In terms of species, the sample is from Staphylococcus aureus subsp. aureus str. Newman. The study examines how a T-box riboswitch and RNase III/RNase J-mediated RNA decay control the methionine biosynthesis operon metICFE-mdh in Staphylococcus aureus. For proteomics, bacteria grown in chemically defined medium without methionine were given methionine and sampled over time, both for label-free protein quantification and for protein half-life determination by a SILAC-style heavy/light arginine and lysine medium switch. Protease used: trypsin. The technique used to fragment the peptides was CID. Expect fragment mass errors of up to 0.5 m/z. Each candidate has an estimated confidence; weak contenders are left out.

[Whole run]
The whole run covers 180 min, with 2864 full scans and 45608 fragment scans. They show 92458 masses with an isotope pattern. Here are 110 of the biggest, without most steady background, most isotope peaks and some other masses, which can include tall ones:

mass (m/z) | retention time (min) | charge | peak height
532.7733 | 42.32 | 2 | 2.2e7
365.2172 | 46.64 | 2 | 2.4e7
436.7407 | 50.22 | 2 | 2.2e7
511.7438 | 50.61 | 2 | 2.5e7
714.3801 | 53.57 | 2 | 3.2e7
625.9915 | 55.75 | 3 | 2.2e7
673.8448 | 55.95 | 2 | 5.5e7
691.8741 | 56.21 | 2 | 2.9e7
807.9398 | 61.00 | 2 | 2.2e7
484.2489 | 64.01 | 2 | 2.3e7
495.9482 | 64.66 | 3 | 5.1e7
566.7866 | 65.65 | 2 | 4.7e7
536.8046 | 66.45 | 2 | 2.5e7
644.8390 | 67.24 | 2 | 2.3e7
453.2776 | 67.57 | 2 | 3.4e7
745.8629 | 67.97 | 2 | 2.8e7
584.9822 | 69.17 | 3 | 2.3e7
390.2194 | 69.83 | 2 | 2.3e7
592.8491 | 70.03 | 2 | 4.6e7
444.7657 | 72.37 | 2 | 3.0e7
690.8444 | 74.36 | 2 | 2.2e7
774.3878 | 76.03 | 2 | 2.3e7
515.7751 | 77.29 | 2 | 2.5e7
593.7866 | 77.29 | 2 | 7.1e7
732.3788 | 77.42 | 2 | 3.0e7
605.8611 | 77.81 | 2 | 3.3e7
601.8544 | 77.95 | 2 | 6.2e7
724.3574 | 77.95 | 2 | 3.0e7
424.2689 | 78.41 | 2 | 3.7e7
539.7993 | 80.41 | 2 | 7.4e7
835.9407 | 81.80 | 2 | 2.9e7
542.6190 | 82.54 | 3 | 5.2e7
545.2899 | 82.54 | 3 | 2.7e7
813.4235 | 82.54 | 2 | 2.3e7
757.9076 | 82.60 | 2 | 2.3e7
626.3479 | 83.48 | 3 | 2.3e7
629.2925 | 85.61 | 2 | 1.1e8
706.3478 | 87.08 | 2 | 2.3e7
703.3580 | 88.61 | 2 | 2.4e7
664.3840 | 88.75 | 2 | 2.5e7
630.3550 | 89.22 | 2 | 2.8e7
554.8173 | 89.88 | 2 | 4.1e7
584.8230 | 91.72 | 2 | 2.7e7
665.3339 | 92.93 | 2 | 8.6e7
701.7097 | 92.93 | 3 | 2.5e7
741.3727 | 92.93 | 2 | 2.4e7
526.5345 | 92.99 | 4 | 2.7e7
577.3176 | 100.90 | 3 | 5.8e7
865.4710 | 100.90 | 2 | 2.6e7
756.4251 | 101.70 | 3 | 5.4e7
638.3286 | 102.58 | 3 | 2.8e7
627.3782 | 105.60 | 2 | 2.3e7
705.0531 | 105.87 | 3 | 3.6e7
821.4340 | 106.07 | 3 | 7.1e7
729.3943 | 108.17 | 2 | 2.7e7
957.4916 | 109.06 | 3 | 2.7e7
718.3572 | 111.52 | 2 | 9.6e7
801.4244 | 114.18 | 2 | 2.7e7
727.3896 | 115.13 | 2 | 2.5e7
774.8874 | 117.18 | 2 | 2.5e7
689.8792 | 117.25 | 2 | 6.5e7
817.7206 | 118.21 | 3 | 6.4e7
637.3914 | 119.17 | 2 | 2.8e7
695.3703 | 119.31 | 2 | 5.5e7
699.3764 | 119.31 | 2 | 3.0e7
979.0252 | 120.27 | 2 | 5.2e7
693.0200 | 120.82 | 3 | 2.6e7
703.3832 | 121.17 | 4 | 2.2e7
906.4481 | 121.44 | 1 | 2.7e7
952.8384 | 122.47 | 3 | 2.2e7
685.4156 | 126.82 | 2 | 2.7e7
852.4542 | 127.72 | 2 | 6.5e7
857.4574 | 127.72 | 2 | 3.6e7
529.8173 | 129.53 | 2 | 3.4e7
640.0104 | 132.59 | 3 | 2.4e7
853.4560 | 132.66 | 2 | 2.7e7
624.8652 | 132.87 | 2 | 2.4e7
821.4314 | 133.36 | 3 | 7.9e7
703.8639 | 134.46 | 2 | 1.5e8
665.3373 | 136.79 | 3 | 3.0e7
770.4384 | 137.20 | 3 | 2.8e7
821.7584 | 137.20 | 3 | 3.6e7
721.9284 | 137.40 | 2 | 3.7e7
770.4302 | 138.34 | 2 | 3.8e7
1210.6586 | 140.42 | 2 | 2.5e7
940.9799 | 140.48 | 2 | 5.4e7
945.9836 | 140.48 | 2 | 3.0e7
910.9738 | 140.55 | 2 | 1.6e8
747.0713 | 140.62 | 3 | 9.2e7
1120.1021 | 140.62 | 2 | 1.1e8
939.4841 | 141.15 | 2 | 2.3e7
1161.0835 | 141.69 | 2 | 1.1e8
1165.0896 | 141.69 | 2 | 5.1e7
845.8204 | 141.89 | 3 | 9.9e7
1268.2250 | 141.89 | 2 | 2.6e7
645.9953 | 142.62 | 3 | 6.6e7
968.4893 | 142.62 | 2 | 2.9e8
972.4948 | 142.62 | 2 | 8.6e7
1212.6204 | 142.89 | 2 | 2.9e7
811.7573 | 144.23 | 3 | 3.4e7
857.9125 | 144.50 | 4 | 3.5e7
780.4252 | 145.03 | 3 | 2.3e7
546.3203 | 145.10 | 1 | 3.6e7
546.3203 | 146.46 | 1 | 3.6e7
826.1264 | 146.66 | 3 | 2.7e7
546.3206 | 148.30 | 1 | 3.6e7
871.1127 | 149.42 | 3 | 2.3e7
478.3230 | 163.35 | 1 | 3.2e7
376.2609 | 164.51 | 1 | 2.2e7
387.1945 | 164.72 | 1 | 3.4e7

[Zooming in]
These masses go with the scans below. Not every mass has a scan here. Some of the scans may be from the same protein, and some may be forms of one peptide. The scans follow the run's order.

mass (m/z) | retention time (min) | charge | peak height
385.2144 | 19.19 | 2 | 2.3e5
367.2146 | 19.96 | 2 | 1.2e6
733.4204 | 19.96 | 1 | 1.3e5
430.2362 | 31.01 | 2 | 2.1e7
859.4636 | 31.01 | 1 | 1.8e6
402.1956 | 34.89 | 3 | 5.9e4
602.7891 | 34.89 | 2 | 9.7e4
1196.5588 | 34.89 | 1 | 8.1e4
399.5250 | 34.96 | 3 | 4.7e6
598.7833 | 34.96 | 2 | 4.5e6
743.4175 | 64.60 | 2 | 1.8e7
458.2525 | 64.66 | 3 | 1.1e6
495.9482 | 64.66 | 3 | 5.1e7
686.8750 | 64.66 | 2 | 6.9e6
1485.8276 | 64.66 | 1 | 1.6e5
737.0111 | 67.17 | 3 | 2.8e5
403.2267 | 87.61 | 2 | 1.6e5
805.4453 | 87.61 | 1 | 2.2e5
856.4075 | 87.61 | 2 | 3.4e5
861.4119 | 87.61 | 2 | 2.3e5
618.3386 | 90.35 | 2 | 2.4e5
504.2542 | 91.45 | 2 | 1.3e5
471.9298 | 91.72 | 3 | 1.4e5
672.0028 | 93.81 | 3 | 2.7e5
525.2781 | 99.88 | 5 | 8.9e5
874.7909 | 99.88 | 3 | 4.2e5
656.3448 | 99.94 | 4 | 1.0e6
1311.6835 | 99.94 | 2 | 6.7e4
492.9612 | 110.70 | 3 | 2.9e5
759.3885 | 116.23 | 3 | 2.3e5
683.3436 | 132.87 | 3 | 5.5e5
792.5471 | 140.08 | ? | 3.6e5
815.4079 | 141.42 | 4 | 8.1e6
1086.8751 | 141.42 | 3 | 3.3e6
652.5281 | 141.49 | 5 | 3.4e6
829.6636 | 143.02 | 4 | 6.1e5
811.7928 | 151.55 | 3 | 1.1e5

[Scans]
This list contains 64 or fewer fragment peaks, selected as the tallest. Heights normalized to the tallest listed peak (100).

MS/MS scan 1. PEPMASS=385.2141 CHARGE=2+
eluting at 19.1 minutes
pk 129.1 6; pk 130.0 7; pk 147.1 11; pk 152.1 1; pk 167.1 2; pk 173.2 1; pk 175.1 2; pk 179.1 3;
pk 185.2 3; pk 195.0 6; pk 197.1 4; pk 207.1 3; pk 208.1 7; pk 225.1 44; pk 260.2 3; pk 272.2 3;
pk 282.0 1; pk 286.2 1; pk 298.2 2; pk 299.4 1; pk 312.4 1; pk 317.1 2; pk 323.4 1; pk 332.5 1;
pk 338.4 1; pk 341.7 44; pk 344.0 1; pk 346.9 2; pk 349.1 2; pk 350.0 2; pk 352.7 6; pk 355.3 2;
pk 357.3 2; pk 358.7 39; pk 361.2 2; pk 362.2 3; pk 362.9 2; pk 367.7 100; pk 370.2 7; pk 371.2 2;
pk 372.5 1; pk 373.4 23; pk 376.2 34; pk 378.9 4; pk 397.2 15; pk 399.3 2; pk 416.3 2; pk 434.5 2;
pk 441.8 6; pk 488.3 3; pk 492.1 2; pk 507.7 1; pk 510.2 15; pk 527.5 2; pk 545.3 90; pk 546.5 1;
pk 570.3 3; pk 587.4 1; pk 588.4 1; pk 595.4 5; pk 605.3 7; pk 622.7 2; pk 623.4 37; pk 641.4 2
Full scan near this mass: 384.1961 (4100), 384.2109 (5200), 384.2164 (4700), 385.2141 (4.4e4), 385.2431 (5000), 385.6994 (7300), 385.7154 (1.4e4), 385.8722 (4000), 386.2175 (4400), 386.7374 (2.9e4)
Top candidate: SHGDLIK
Estimated confidence: 99%
Ions assigned:
mz,ion
129.1,y1-18
130.0,y1-17
147.1,y1
197.1,a2
207.1,b2-18
225.1,b2
260.2,y2
341.7,y6^2+
355.3,y3-18
373.4,y3
376.2,parent-18^2+
397.2,b4
488.3,y4
510.2,b5
545.3,y5
546.5,y5 13C
595.4,a6
605.3,b6-18
623.4,b6

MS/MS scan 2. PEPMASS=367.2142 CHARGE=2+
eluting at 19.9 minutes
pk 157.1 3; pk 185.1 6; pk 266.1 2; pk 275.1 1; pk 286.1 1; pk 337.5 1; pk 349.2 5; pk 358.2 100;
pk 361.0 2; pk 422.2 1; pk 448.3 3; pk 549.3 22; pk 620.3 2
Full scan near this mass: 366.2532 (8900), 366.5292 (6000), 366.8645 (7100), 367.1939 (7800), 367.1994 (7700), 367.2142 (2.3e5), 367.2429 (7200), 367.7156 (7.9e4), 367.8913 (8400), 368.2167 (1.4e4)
Top candidate: LATSSVR
Estimated confidence: 99%
Ions assigned:
mz,ion
185.1,b2
266.1,y5-18^2+
286.1,b3
358.2,parent-18^2+
448.3,y4
549.3,y5
620.3,y6

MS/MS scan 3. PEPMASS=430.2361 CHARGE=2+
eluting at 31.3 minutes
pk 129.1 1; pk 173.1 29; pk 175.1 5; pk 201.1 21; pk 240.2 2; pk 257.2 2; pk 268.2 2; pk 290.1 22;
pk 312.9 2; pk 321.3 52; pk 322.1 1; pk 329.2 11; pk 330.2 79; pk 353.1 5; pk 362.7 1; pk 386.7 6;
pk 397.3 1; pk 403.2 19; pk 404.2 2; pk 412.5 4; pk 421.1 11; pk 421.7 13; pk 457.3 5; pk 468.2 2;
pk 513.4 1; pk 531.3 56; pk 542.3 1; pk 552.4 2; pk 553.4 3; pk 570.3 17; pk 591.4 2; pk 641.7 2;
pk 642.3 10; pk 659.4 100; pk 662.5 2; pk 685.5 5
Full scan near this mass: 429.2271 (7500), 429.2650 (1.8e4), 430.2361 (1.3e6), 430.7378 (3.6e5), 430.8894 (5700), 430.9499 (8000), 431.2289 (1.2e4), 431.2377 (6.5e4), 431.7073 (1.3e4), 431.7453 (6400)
Top candidate: SLQQIDR
Estimated confidence: 99%
Ions assigned:
mz,ion
173.1,a2
175.1,y1
201.1,b2
257.2,y4-18^2+
290.1,y2
321.3,y5-18^2+
329.2,b3
330.2,y5^2+
386.7,y6^2+
403.2,y3
404.2,y3 13C
421.1,parent-18^2+
457.3,b4
531.3,y4
553.4,b5-17
570.3,b5
642.3,y5-17
659.4,y5
685.5,b6

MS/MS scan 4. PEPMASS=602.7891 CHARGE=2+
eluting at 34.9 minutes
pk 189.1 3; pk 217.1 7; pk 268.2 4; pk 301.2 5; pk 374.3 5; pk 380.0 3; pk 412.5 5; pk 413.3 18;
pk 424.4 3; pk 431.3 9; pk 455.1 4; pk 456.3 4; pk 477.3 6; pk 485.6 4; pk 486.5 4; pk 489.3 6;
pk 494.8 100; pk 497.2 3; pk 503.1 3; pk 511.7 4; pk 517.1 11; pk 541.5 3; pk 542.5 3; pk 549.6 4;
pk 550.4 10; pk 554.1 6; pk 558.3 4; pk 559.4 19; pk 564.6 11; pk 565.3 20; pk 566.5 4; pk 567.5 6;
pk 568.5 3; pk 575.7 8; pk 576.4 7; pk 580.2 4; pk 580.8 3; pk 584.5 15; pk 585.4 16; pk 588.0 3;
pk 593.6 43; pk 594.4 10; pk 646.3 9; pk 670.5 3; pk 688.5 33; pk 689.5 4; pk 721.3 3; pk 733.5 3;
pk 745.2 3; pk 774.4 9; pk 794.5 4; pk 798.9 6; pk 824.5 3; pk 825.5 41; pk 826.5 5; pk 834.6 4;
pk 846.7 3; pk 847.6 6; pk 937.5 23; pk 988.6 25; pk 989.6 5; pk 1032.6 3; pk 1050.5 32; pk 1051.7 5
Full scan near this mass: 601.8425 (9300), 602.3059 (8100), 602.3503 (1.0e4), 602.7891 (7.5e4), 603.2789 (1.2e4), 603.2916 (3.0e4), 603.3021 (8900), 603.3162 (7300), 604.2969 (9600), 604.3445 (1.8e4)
Top candidate: SEYHEQYLK[+8.0142]
Estimated confidence: 99%
Ions assigned:
mz,ion
189.1,a2
217.1,b2
268.2,y2
413.3,y3-18 or y6^2+
431.3,y3
489.3,a4
494.8,y7^2+
517.1,b4
550.4,y8-18^2+
559.4,y4
593.6,parent-18^2+
646.3,b5
670.5,y5-18
688.5,y5
689.5,y5 13C
774.4,b6
825.5,y6
826.5,y6 13C
937.5,b7
988.6,y7
989.6,y7 13C
1050.5,b8

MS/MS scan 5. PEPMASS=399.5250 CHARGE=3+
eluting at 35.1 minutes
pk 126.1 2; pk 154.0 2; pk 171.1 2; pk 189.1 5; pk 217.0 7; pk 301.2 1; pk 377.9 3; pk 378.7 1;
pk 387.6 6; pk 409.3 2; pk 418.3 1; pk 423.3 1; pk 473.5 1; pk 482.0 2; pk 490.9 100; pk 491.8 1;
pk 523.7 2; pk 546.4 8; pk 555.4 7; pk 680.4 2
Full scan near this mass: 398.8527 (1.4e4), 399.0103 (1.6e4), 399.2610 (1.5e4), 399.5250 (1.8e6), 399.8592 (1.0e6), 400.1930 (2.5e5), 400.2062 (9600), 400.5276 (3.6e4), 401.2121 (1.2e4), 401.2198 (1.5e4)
Against scan 4, the neutral mass is about 8.01 Da lighter. Shared peaks include scan 4's b2. Shifted by that mass, divided by the ion's charge: scan 4's y5 to 680.4, y7^2+ to 490.9.
Top candidate: SEYHEQYLK
Estimated confidence: 99%
Ions assigned:
mz,ion
189.1,a2
217.0,b2
387.6,b6^2+
409.3,y6^2+
490.9,y7^2+
546.4,y8-18^2+
555.4,y8^2+
680.4,y5

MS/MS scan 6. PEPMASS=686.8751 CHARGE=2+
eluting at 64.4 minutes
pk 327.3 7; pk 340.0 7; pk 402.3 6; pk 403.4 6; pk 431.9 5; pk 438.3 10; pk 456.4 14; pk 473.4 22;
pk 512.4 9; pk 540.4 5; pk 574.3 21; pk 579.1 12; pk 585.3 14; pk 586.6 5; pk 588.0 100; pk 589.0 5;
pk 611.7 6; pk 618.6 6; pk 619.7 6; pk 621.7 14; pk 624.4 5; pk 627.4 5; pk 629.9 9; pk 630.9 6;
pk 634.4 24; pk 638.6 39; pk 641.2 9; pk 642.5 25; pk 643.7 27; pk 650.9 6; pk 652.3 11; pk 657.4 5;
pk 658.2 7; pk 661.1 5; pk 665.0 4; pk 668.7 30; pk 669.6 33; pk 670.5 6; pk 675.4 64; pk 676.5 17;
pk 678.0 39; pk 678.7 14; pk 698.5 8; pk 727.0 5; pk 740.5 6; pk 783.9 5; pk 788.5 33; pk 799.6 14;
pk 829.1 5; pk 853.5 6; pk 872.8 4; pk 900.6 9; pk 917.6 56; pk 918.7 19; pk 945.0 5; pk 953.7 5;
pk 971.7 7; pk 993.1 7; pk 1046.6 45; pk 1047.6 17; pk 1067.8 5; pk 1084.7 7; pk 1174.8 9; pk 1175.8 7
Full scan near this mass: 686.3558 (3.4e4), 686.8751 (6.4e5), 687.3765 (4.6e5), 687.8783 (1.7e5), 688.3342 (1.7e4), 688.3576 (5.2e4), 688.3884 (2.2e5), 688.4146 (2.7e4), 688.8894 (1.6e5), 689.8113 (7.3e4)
Top candidate: PTKEEITTAINR
Estimated confidence: 99%
Ions assigned:
mz,ion
327.3,b3
402.3,y3
438.3,b4-18
456.4,b4
473.4,y4
574.3,y5
579.1,y10-18^2+
585.3,b5
588.0,y10^2+
638.6,y11^2+
657.4,y6-18
675.4,y6
676.5,y6 13C
678.0,parent-18^2+
698.5,b6
788.5,y7
799.6,b7
900.6,b8 or y8-17
917.6,y8
918.7,y8 13C
953.7,b9-18
971.7,b9
1046.6,y9
1047.6,y9 13C
1084.7,b10
1174.8,y10
1175.8,y10 13C

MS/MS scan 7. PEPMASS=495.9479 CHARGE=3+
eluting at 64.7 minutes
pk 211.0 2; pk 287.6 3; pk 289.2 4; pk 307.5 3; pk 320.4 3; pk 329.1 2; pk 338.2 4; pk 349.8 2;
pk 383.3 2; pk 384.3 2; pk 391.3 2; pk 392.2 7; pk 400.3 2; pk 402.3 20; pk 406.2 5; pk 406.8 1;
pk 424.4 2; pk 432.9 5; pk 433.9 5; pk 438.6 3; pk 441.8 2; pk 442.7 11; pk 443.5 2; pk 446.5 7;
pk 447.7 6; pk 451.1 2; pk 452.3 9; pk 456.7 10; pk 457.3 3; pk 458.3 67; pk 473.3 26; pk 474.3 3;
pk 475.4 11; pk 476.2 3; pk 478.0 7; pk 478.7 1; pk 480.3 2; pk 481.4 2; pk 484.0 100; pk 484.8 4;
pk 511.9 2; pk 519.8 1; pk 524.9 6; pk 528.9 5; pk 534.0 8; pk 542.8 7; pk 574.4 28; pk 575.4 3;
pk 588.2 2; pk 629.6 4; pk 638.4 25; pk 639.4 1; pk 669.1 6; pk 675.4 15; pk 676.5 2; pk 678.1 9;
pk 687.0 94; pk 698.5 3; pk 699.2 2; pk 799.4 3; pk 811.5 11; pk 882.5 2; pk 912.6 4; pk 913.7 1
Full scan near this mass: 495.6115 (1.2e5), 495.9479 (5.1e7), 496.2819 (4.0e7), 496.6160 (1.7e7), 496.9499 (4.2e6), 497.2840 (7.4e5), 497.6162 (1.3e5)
Against scan 6, this peptide measures about 113.09 Da heavier. The two peak together, so the shorter may have broken off the longer in the ion source. The peaks in common include scan 6's y3, y4, y5, y6 and y11^2+. Shifted by that mass: that scan's b5 to 698.5 (b6 here), b6 to 811.5 (b7 here), b7 to 912.6 (b8 here).
Top candidate: IPTKEEITTAINR
Estimated confidence: 99%
Ions assigned:
mz,ion
289.2,y2
338.2,y6^2+
349.8,b6^2+
402.3,y3
406.2,b7^2+
456.7,b8^2+
458.3,y12^3+
473.3,y4
474.3,y4 13C
542.8,b10^2+
574.4,y5
575.4,y5 13C
638.4,y11^2+
675.4,y6
676.5,y6 13C
678.1,y12-18^2+
687.0,y12^2+
698.5,b6
811.5,b7
912.6,b8
913.7,b8 13C

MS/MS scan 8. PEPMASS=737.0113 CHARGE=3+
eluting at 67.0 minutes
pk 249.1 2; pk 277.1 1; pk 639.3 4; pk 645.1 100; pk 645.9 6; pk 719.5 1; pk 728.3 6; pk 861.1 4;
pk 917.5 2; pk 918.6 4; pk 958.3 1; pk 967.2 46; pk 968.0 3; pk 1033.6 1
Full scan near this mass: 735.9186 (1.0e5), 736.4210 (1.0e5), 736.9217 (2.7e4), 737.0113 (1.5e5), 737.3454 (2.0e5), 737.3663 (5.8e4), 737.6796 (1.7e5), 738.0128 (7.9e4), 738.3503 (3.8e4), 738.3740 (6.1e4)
Top candidate: YLPDGSDNPDFNPNKPQYK
Estimated confidence: 60%
Ions assigned:
mz,ion
277.1,b2
645.1,y17^3+
861.1,y15^2+
918.6,y16^2+
967.2,y17^2+

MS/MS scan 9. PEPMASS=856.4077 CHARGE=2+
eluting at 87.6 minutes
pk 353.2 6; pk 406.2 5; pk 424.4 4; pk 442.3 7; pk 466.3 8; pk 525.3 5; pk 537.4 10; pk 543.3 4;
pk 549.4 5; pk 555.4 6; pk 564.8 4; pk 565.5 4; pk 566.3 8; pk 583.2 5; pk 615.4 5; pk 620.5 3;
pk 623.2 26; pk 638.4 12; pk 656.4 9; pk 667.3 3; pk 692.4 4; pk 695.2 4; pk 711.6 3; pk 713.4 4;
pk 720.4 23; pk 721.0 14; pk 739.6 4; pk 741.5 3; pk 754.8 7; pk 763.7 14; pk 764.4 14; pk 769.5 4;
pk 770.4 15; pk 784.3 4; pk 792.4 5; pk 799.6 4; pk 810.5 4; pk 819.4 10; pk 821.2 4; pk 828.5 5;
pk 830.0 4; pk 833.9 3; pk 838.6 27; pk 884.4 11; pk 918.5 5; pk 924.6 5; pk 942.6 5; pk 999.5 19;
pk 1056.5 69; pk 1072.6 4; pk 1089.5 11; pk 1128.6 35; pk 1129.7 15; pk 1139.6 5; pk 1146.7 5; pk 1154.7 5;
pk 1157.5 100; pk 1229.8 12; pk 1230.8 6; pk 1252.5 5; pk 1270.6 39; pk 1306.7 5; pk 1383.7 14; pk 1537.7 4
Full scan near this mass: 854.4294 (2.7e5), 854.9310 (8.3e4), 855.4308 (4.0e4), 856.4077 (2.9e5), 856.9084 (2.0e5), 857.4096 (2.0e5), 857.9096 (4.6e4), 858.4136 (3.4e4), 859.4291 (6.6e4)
Top candidate: GASILITGDNFGC[+57.0215]GSSR
Estimated confidence: 99%
Ions assigned:
mz,ion
406.2,y4
424.4,b5-18
442.3,b5
537.4,b6-18
555.4,b6
566.3,y5
623.2,y6
638.4,b7-18
656.4,b7
692.4,y13^2+
713.4,b8
770.4,y7
810.5,b9-18
828.5,b9
884.4,y8
924.6,b10-18
942.6,b10
999.5,y9
1056.5,y10
1072.6,b11-17
1089.5,b11
1128.6,b12-18
1129.7,b12-18 13C
1139.6,y11-18
1146.7,b12
1157.5,y11
1252.5,y12-18
1270.6,y12
1306.7,b13
1383.7,y13
1537.7,b16

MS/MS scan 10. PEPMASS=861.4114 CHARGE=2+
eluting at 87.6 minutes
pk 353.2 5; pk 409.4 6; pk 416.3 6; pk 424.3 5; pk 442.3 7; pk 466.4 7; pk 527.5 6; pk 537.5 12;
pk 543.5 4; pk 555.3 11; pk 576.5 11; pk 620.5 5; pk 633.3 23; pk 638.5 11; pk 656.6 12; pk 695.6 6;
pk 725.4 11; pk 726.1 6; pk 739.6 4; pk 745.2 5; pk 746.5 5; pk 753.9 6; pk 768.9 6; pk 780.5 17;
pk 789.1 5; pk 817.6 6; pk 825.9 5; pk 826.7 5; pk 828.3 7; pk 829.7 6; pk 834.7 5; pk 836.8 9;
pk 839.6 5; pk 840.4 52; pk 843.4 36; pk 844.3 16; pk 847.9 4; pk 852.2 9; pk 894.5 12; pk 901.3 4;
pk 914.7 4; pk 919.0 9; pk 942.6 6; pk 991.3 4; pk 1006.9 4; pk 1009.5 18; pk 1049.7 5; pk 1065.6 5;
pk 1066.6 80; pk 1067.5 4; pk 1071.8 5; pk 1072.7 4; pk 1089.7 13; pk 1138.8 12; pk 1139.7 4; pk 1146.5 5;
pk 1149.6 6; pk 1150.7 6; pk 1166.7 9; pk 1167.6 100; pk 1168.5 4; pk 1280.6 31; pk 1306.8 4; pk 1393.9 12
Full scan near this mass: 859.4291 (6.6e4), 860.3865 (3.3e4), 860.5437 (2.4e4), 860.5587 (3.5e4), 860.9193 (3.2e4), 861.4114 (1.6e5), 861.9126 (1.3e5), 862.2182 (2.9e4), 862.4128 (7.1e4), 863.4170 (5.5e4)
Against scan 9, the neutral mass is about 10.01 Da heavier. Recurring here: scan 9's b5, b6, b7, b10, b11 and b13. Shifted by that mass: scan 9's y4 to 416.3, y5 to 576.5, y6 to 633.3, y7 to 780.5, y8 to 894.5.
Top candidate: GASILITGDNFGC[+57.0215]GSSR[+10.0083]
Estimated confidence: 99%
Ions assigned:
mz,ion
416.3,y4
424.3,b5-18
442.3,b5
527.5,a6
537.5,b6-18
555.3,b6
576.5,y5
633.3,y6
638.5,b7-18
656.6,b7
695.6,b8-18
753.9,y14^2+
780.5,y7
894.5,y8
914.7,a10
942.6,b10
1009.5,y9
1066.6,y10
1067.5,y10 13C
1071.8,b11-18
1089.7,b11
1149.6,y11-18
1150.7,y11-17
1167.6,y11
1168.5,y11 13C
1280.6,y12
1306.8,b13
1393.9,y13

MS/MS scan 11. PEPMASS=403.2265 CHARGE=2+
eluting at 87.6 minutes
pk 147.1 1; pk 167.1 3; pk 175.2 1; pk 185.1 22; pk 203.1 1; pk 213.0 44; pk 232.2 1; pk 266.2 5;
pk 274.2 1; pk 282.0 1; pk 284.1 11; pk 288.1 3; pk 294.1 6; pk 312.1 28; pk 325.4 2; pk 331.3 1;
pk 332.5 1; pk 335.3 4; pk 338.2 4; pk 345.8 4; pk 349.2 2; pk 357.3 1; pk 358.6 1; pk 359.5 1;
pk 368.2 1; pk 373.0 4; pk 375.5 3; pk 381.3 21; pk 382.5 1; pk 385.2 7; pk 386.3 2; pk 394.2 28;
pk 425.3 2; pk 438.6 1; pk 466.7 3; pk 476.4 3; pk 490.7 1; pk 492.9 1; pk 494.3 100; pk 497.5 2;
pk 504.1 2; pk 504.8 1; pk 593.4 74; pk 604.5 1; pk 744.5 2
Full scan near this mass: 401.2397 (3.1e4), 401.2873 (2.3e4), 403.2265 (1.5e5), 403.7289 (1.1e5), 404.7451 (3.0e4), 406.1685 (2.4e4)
Top candidate: [+26.0157]-DAVLSFK
Estimated confidence: 85%
Ions assigned:
mz,ion
185.1,a2
213.0,b2
284.1,a3
312.1,b3
381.3,y3
382.5,y3 13C
394.2,parent-18^2+
476.4,y4-18
494.3,y4
593.4,y5

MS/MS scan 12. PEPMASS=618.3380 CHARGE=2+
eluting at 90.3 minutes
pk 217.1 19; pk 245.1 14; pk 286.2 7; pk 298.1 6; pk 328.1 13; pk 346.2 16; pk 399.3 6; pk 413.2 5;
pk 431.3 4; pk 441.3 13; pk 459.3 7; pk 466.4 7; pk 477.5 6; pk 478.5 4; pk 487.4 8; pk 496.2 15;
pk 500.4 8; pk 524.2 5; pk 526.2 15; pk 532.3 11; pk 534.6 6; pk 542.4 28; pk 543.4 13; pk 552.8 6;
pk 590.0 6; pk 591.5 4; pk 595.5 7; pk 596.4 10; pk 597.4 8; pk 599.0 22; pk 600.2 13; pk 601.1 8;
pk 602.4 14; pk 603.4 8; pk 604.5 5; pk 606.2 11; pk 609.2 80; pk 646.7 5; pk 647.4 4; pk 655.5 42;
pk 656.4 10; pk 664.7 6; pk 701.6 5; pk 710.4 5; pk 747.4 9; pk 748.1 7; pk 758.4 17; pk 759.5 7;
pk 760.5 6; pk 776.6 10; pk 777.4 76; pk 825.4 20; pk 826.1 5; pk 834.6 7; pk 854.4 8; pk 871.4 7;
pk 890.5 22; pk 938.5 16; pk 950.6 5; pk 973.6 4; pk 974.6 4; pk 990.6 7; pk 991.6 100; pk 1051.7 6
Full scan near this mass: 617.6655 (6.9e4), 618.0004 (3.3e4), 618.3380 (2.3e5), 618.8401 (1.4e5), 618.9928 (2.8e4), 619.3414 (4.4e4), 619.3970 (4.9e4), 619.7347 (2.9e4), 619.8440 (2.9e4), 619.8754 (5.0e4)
Top candidate: MITLYNTLTR[+10.0083]
Estimated confidence: 99%
Ions assigned:
mz,ion
217.1,a2
245.1,b2
286.2,y2
328.1,b3-18
346.2,b3
399.3,y3
431.3,a4
441.3,b4-18
459.3,b4
487.4,y8-18^2+
496.2,y8^2+
500.4,y4
596.4,y5-18
609.2,parent-18^2+
777.4,y6
890.5,y7
950.6,b8
973.6,y8-18
991.6,y8

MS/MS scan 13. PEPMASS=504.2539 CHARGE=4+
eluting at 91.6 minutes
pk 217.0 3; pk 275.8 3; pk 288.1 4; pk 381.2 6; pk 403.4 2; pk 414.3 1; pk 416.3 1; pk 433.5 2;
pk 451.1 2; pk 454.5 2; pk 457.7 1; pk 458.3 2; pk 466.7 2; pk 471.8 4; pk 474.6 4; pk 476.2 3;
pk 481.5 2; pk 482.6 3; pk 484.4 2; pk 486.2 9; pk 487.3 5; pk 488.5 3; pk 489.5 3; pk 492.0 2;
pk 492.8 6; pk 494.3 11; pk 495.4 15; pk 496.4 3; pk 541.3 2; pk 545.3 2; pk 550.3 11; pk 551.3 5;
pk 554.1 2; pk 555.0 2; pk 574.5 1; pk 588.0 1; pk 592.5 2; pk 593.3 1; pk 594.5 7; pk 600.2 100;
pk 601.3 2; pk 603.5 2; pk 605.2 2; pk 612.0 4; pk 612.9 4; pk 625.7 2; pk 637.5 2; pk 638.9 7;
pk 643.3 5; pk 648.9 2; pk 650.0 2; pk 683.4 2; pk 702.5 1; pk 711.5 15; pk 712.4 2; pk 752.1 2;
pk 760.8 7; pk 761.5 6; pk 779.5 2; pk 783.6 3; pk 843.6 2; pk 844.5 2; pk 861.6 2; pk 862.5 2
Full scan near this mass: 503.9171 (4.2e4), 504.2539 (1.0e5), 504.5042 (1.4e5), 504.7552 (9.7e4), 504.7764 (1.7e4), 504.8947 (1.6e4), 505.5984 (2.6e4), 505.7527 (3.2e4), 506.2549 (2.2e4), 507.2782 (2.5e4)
Top candidate: [+57.0215]-SEYHEQYLKDAVLSFK
Estimated confidence: 40%
Runners-up: SEYH[+57.0215]EQYLKDAVLSFK - 30%
Ions assigned for the leading candidate:
mz,ion
381.2,y3
494.3,y4
592.5,y10^2+
711.5,b11^2+
760.8,b12^2+

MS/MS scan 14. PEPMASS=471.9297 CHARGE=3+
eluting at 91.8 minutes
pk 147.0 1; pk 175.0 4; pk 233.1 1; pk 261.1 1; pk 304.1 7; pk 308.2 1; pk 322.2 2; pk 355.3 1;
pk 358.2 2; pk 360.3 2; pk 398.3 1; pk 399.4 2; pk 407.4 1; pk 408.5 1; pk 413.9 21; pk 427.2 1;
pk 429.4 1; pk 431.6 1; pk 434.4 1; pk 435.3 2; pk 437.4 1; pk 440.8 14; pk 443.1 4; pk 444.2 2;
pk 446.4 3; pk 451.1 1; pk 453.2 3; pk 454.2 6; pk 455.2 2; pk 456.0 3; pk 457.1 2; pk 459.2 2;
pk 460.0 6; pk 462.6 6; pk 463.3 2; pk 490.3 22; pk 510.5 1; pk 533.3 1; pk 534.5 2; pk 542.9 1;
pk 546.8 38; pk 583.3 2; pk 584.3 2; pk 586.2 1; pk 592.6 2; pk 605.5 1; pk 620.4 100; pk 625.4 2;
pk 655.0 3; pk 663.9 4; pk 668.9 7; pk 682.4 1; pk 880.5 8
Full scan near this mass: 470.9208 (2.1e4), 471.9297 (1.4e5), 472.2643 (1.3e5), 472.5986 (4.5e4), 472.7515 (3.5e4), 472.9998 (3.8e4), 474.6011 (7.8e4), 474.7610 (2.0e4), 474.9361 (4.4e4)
Top candidate: SSFLVPSLIEGHK
Estimated confidence: 99%
Ions assigned:
mz,ion
175.0,b2
304.1,b3-18
322.2,b3
413.9,y11^3+
435.3,b4
440.8,y8^2+
453.2,y4-17
490.3,y9^2+
546.8,y10^2+
620.4,y11^2+
655.0,y12-18^2+
663.9,y12^2+
880.5,y8

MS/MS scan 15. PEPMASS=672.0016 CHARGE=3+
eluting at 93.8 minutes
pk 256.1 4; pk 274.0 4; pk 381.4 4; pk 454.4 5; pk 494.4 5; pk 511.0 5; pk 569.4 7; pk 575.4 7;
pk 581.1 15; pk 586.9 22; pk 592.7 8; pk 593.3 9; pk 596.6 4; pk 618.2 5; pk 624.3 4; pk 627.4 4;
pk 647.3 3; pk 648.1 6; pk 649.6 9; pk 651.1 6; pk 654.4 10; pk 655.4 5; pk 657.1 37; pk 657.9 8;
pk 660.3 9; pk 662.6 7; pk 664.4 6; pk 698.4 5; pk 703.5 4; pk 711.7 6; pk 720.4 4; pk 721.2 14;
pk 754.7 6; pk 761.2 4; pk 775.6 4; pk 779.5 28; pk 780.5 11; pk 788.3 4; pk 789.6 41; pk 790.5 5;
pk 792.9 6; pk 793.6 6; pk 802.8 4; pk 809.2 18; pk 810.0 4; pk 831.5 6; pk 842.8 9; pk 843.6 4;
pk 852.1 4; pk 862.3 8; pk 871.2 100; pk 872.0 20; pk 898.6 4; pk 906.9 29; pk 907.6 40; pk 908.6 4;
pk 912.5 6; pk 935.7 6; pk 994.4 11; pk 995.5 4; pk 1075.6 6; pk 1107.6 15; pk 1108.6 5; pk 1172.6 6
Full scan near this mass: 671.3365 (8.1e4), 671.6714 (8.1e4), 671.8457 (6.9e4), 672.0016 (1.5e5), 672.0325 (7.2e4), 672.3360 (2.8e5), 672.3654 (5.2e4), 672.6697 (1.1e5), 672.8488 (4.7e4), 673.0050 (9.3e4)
Top candidate: [+57.0215]-SEYHEQYLKDAVLSFK
Estimated confidence: 80%
Ions assigned:
mz,ion
256.1,b2-18
454.4,y8^2+
494.4,y4
511.0,y9^2+
575.4,y5-18
581.1,y14^3+
593.3,y5
664.4,y6
721.2,y12^2+
779.5,y7
780.5,y7 13C
789.6,y13^2+
831.5,b6
871.2,y14^2+
907.6,y8
908.6,y8 13C
935.7,y15^2+
994.4,b7
995.5,b7 13C
1107.6,b8
1108.6,b8 13C

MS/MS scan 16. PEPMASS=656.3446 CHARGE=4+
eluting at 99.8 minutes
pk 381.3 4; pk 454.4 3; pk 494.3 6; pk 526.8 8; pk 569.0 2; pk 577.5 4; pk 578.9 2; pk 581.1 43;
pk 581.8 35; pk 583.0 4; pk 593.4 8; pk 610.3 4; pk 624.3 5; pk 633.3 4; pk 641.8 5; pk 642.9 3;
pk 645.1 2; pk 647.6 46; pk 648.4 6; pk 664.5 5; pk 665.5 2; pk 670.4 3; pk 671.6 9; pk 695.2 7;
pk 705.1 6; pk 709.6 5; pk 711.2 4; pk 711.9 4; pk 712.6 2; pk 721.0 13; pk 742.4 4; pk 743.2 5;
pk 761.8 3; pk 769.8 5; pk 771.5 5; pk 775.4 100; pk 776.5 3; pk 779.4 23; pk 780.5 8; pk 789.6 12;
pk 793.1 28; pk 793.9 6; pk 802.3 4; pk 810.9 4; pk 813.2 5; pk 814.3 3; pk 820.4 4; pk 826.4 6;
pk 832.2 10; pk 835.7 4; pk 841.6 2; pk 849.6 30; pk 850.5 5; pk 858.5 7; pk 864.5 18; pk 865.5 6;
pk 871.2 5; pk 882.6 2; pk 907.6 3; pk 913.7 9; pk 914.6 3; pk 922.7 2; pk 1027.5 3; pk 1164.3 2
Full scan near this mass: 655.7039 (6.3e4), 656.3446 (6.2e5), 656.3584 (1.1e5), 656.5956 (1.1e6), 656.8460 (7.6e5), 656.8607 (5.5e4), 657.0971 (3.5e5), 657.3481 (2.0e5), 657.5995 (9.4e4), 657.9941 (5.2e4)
Relative to scan 11, this peptide measures about 1816.91 Da heavier. Recurring here: that scan's y3, y4 and y5.
Top candidate: EGLPLRSEYHEQYLKDAVLSFK
Estimated confidence: 99%
Ions assigned:
mz,ion
381.3,y3
494.3,y4
581.1,y14^3+
593.4,y5
664.5,y6
665.5,y6 13C
721.0,y12^2+
775.4,y19^3+
779.4,y7
780.5,y7 13C
789.6,y13^2+
793.1,b13-18^2+
832.2,y21^3+
849.6,b14-18^2+
858.5,b14^2+
864.5,b8-18
865.5,b8-18 13C
882.6,b8
907.6,y8
913.7,b15-18^2+
1027.5,b9-18

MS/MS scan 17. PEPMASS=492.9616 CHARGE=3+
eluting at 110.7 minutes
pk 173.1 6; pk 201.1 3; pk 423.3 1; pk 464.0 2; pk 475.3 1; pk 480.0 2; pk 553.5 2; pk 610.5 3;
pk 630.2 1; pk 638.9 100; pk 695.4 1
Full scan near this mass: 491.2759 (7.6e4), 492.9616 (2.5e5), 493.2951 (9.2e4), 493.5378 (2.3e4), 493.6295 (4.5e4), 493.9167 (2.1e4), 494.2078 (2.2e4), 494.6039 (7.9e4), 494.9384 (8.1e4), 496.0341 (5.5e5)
Top candidate: SLGNFILVHDIIK[+8.0142]
Estimated confidence: 99%
Ions assigned:
mz,ion
173.1,a2
201.1,b2
464.0,y12^3+
610.5,y10^2+
638.9,y11^2+

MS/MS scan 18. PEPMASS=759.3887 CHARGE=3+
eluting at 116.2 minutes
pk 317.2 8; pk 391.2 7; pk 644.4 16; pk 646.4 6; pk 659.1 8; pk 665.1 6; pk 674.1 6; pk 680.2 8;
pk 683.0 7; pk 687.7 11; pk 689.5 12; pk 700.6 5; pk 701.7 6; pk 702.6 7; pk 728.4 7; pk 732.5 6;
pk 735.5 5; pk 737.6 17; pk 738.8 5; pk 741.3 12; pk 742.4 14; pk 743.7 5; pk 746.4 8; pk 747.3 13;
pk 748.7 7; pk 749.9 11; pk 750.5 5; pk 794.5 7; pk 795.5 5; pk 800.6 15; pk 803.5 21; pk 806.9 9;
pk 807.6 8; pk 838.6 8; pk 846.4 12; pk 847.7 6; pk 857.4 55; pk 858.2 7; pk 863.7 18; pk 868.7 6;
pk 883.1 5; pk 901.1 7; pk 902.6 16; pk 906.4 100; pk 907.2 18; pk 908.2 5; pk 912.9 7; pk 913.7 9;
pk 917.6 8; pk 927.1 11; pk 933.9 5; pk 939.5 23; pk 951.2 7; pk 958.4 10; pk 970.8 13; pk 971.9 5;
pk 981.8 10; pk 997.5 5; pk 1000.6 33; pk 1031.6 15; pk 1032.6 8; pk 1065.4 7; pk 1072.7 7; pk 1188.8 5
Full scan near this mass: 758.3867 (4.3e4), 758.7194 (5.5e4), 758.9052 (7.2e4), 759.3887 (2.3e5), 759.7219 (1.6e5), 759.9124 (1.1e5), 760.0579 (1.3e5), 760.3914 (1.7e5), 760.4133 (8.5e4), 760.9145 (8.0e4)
Top candidate: SLQQIDRSLFWVNPDC[+57.0215]GLK
Estimated confidence: 90%
Ions assigned:
mz,ion
317.2,y3
689.5,y6
737.6,b12^2+
794.5,b13^2+
803.5,y7
902.6,y8
1188.8,b10

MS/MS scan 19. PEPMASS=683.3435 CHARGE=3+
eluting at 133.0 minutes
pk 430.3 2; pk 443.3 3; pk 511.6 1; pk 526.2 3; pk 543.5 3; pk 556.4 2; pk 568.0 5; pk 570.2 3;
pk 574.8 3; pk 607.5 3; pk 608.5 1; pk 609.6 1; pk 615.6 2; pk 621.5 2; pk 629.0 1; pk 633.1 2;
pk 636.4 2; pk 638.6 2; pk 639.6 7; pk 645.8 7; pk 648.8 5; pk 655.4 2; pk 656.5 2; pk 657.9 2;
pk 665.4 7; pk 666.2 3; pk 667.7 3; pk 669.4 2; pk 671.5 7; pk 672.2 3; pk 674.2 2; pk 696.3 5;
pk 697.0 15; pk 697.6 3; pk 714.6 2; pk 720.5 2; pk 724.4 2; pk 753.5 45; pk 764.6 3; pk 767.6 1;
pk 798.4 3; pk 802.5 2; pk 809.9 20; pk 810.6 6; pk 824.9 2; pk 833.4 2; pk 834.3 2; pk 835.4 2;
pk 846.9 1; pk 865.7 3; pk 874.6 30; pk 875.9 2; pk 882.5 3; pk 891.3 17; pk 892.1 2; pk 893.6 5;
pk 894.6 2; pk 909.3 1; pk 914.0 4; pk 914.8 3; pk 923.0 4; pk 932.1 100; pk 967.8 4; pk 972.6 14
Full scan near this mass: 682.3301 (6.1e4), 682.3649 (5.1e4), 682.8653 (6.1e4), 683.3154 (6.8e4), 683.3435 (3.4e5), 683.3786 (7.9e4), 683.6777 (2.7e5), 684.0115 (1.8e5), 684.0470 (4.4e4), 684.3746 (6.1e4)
Top candidate: NADELLDEDVEK[+8.0142]LIEER[+10.0083]
Estimated confidence: 99%
Ions assigned:
mz,ion
430.3,b4
443.3,y3
526.2,b5-17
574.8,y9^2+
697.0,y11^2+
753.5,y12^2+
809.9,y13^2+
874.6,y14^2+
932.1,y15^2+

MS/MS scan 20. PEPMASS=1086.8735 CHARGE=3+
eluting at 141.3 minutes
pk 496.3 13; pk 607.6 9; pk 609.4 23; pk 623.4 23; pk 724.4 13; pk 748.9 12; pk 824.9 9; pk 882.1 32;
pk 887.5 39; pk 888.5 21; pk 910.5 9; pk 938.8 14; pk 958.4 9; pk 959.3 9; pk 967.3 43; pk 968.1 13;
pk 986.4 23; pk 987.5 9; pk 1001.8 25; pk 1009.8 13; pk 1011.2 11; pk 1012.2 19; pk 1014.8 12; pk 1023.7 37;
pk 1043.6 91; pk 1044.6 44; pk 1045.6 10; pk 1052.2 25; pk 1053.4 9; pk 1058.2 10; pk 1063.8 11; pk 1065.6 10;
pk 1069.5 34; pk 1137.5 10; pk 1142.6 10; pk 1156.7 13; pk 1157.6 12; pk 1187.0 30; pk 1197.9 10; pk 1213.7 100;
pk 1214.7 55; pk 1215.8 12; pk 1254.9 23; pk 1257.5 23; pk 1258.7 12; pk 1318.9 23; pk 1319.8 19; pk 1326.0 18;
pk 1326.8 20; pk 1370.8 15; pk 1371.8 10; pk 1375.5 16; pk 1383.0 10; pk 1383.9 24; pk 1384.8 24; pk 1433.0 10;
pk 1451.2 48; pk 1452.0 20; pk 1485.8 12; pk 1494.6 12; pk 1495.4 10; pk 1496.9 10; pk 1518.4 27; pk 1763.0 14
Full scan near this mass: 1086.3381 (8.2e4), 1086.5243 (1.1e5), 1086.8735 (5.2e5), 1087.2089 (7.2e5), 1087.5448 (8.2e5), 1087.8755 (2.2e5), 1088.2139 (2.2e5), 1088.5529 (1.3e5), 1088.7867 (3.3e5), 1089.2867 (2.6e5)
Top candidate: SHGDLIKDFEDINYDLGIGLGVYDIHSPR
Estimated confidence: 99%
Ions assigned:
mz,ion
496.3,y4
607.6,y11^2+
609.4,y5
623.4,b6
724.4,y6
748.9,y14^2+
824.9,b14^2+
882.1,b15^2+
887.5,y7
888.5,y7 13C
938.8,b16^2+
967.3,b17^2+
986.4,y8
987.5,y8 13C
1001.8,y18^2+
1014.8,b18-18^2+
1023.7,b18^2+
1043.6,y9
1044.6,y9 13C
1052.2,b19^2+
1058.2,y28^3+
1137.5,b21^2+
1142.6,b10
1156.7,y10
1157.6,y10 13C
1187.0,b22^2+
1213.7,y11
1214.7,y11 13C
1254.9,y22^2+
1257.5,b11
1318.9,y23^2+
1326.0,b24^2+
1326.8,y12
1370.8,b12
1371.8,b12 13C
1375.5,y24^2+
1383.9,y13
1384.8,y13 13C
1451.2,b26^2+
1494.6,b27^2+
1496.9,y14
1763.0,b15

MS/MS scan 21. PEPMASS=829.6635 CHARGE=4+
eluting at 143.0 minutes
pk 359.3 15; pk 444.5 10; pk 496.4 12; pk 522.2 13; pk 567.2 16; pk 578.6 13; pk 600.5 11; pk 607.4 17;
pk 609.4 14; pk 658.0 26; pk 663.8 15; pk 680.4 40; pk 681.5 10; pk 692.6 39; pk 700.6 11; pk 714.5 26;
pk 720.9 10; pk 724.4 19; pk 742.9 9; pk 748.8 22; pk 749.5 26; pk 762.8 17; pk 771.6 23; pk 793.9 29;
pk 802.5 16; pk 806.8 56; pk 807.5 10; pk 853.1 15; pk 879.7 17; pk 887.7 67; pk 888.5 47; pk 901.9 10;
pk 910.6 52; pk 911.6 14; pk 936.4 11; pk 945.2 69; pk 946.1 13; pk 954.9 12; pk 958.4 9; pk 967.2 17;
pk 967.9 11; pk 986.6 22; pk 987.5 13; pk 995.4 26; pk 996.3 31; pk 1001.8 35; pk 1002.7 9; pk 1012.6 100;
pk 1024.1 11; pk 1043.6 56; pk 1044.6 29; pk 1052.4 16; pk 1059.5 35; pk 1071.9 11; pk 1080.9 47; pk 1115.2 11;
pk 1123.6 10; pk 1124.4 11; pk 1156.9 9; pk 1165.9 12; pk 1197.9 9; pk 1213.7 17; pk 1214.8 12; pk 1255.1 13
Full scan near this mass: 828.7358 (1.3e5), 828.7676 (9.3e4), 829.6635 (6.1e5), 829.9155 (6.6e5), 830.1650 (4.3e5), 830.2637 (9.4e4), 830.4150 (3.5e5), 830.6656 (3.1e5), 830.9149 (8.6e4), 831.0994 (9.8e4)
Relative to scan 20, this peptide measures about 57.03 Da heavier. Recurring here: that scan's y4, y5, y6, y7, y8, y9, y11 and y18^2+. Shifted by that mass, divided by the ion's charge: that scan's b6 to 680.4, b14^2+ to 853.1, b15^2+ to 910.6, b16^2+ to 967.2, b19^2+ to 1080.9.
Top candidate: [+57.0215]-SHGDLIKDFEDINYDLGIGLGVYDIHSPR
Estimated confidence: 65%
Runners-up: SH[+57.0215]GDLIKDFEDINYDLGIGLGVYDIHSPR - 5%
Ions assigned for the leading candidate:
mz,ion
359.3,y3
444.5,y7^2+
496.4,y4
567.2,b5
600.5,b10^2+
607.4,y11^2+ or b15^3+
609.4,y5
658.0,b11^2+
680.4,b6
681.5,b6 13C
692.6,y13^2+
714.5,b12^2+
724.4,y6
806.8,y15^2+
853.1,b14^2+
887.7,y7
888.5,y7 13C
910.6,b15^2+
945.2,y17^2+
967.2,b16^2+
986.6,y8
987.5,y8 13C
1001.8,y18^2+
1012.6,y27^3+
1043.6,y9
1044.6,y9 13C
1059.5,y19^2+
1080.9,b19^2+
1123.6,y20^2+
1165.9,b21^2+
1213.7,y11
1214.8,y11 13C

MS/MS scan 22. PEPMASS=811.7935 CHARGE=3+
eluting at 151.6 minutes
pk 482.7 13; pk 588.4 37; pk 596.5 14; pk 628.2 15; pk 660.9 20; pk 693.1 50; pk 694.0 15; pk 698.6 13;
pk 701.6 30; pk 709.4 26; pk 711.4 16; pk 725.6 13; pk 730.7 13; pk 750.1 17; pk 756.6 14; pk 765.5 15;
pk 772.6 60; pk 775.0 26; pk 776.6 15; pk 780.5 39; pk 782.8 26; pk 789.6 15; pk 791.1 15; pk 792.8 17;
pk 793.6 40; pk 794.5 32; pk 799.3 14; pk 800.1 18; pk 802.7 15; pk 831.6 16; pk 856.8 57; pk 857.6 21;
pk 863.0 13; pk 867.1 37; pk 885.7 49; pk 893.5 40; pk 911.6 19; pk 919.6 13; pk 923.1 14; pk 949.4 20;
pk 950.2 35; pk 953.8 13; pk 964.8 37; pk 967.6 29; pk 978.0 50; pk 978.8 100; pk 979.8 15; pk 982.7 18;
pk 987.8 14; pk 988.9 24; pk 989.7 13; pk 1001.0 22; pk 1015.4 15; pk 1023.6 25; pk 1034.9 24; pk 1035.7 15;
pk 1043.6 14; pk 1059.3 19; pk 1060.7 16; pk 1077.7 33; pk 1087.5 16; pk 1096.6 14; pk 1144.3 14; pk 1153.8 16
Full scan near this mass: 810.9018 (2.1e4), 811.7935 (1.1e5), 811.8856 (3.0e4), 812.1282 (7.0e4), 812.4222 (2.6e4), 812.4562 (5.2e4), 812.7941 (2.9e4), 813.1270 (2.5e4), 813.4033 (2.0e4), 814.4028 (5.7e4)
Top candidate: [+26.0157]-VVQDQIALAINEEVLALEAAGIK
Estimated confidence: 30%
Ions assigned:
mz,ion
588.4,y6
596.5,b11^2+ or b5
701.6,y7
709.4,b6
725.6,b13^2+
772.6,y8
775.0,b14^2+
780.5,b7
831.6,b15^2+
867.1,b16^2+
885.7,y9
893.5,b8
919.6,y18^2+
964.8,b9
967.6,y10-17
1023.6,b19^2+
1059.3,b20^2+
1060.7,b10-17
1077.7,b10
1144.3,b22^2+

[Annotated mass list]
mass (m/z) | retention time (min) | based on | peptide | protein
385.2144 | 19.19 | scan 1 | SHGDLIK | metE
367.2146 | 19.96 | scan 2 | LATSSVR | metE
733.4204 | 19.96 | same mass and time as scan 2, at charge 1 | LATSSVR | metE
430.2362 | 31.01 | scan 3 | SLQQIDR | metE
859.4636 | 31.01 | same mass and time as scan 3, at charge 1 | SLQQIDR | metE
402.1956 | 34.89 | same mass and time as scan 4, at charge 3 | SEYHEQYLK[+8.0142] | metE
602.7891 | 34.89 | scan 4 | SEYHEQYLK[+8.0142] | metE
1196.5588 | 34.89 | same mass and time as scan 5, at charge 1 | SEYHEQYLK | metE
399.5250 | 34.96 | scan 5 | SEYHEQYLK | metE
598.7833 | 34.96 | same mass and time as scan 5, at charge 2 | SEYHEQYLK | metE
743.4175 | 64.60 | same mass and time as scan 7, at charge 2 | IPTKEEITTAINR | metE
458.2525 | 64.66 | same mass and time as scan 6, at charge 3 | PTKEEITTAINR | metE
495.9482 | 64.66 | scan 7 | IPTKEEITTAINR | metE
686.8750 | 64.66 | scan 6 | PTKEEITTAINR | metE
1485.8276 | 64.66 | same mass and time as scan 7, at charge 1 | IPTKEEITTAINR | metE
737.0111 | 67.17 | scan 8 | YLPDGSDNPDFNPNKPQYK (uncertain) | leuD, if the peptide is right
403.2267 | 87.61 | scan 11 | [+26.0157]-DAVLSFK | metE
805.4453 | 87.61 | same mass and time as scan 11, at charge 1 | [+26.0157]-DAVLSFK | metE
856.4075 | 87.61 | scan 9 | GASILITGDNFGC[+57.0215]GSSR | leuD
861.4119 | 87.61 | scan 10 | GASILITGDNFGC[+57.0215]GSSR[+10.0083] | leuD
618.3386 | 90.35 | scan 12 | MITLYNTLTR[+10.0083] | cysS
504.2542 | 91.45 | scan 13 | [+57.0215]-SEYHEQYLKDAVLSFK (only a guess) | metE, if the peptide is right
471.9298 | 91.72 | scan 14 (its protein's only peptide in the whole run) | SSFLVPSLIEGHK | Putative hemin transport system permease protein HrtB (A0A0H3K6N2) (rests on one peptide)
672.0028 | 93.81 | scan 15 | [+57.0215]-SEYHEQYLKDAVLSFK (uncertain) | metE, if the peptide is right
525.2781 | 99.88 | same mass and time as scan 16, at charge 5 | EGLPLRSEYHEQYLKDAVLSFK | metE
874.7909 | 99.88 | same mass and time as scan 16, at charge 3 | EGLPLRSEYHEQYLKDAVLSFK | metE
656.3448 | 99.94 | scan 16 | EGLPLRSEYHEQYLKDAVLSFK | metE
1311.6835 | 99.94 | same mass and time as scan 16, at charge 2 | EGLPLRSEYHEQYLKDAVLSFK | metE
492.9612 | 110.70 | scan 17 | SLGNFILVHDIIK[+8.0142] | cysS
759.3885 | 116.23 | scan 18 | SLQQIDRSLFWVNPDC[+57.0215]GLK | metE
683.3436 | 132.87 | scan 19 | NADELLDEDVEK[+8.0142]LIEER[+10.0083] | cysS
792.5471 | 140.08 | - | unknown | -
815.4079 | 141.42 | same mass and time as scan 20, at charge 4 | SHGDLIKDFEDINYDLGIGLGVYDIHSPR | metE
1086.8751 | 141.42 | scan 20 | SHGDLIKDFEDINYDLGIGLGVYDIHSPR | metE
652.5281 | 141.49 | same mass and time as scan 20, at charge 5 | SHGDLIKDFEDINYDLGIGLGVYDIHSPR | metE
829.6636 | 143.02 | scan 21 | [+57.0215]-SHGDLIKDFEDINYDLGIGLGVYDIHSPR (uncertain) | metE, if the peptide is right
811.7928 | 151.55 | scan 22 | [+26.0157]-VVQDQIALAINEEVLALEAAGIK (only a guess) | metE, if the peptide is right

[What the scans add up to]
- Scans 1, 2, 3, 4, 5, 6, 7, 11, 16, 18 and 20: 10 peptides of 5-methyltetrahydropteroyltriglutamate--homocysteine methyltransferase (metE, A6QE38). These scans cover residues 594-622 and 658-718 of its 742 residues. Scans 13, 15, 21 and 22 may belong here too.
- Scans 12, 17 and 19: 3 peptides of Cysteine--tRNA ligase (cysS, A6QEI2). These scans cover residues 1-10, 269-281 and 412-428 of its 466 residues.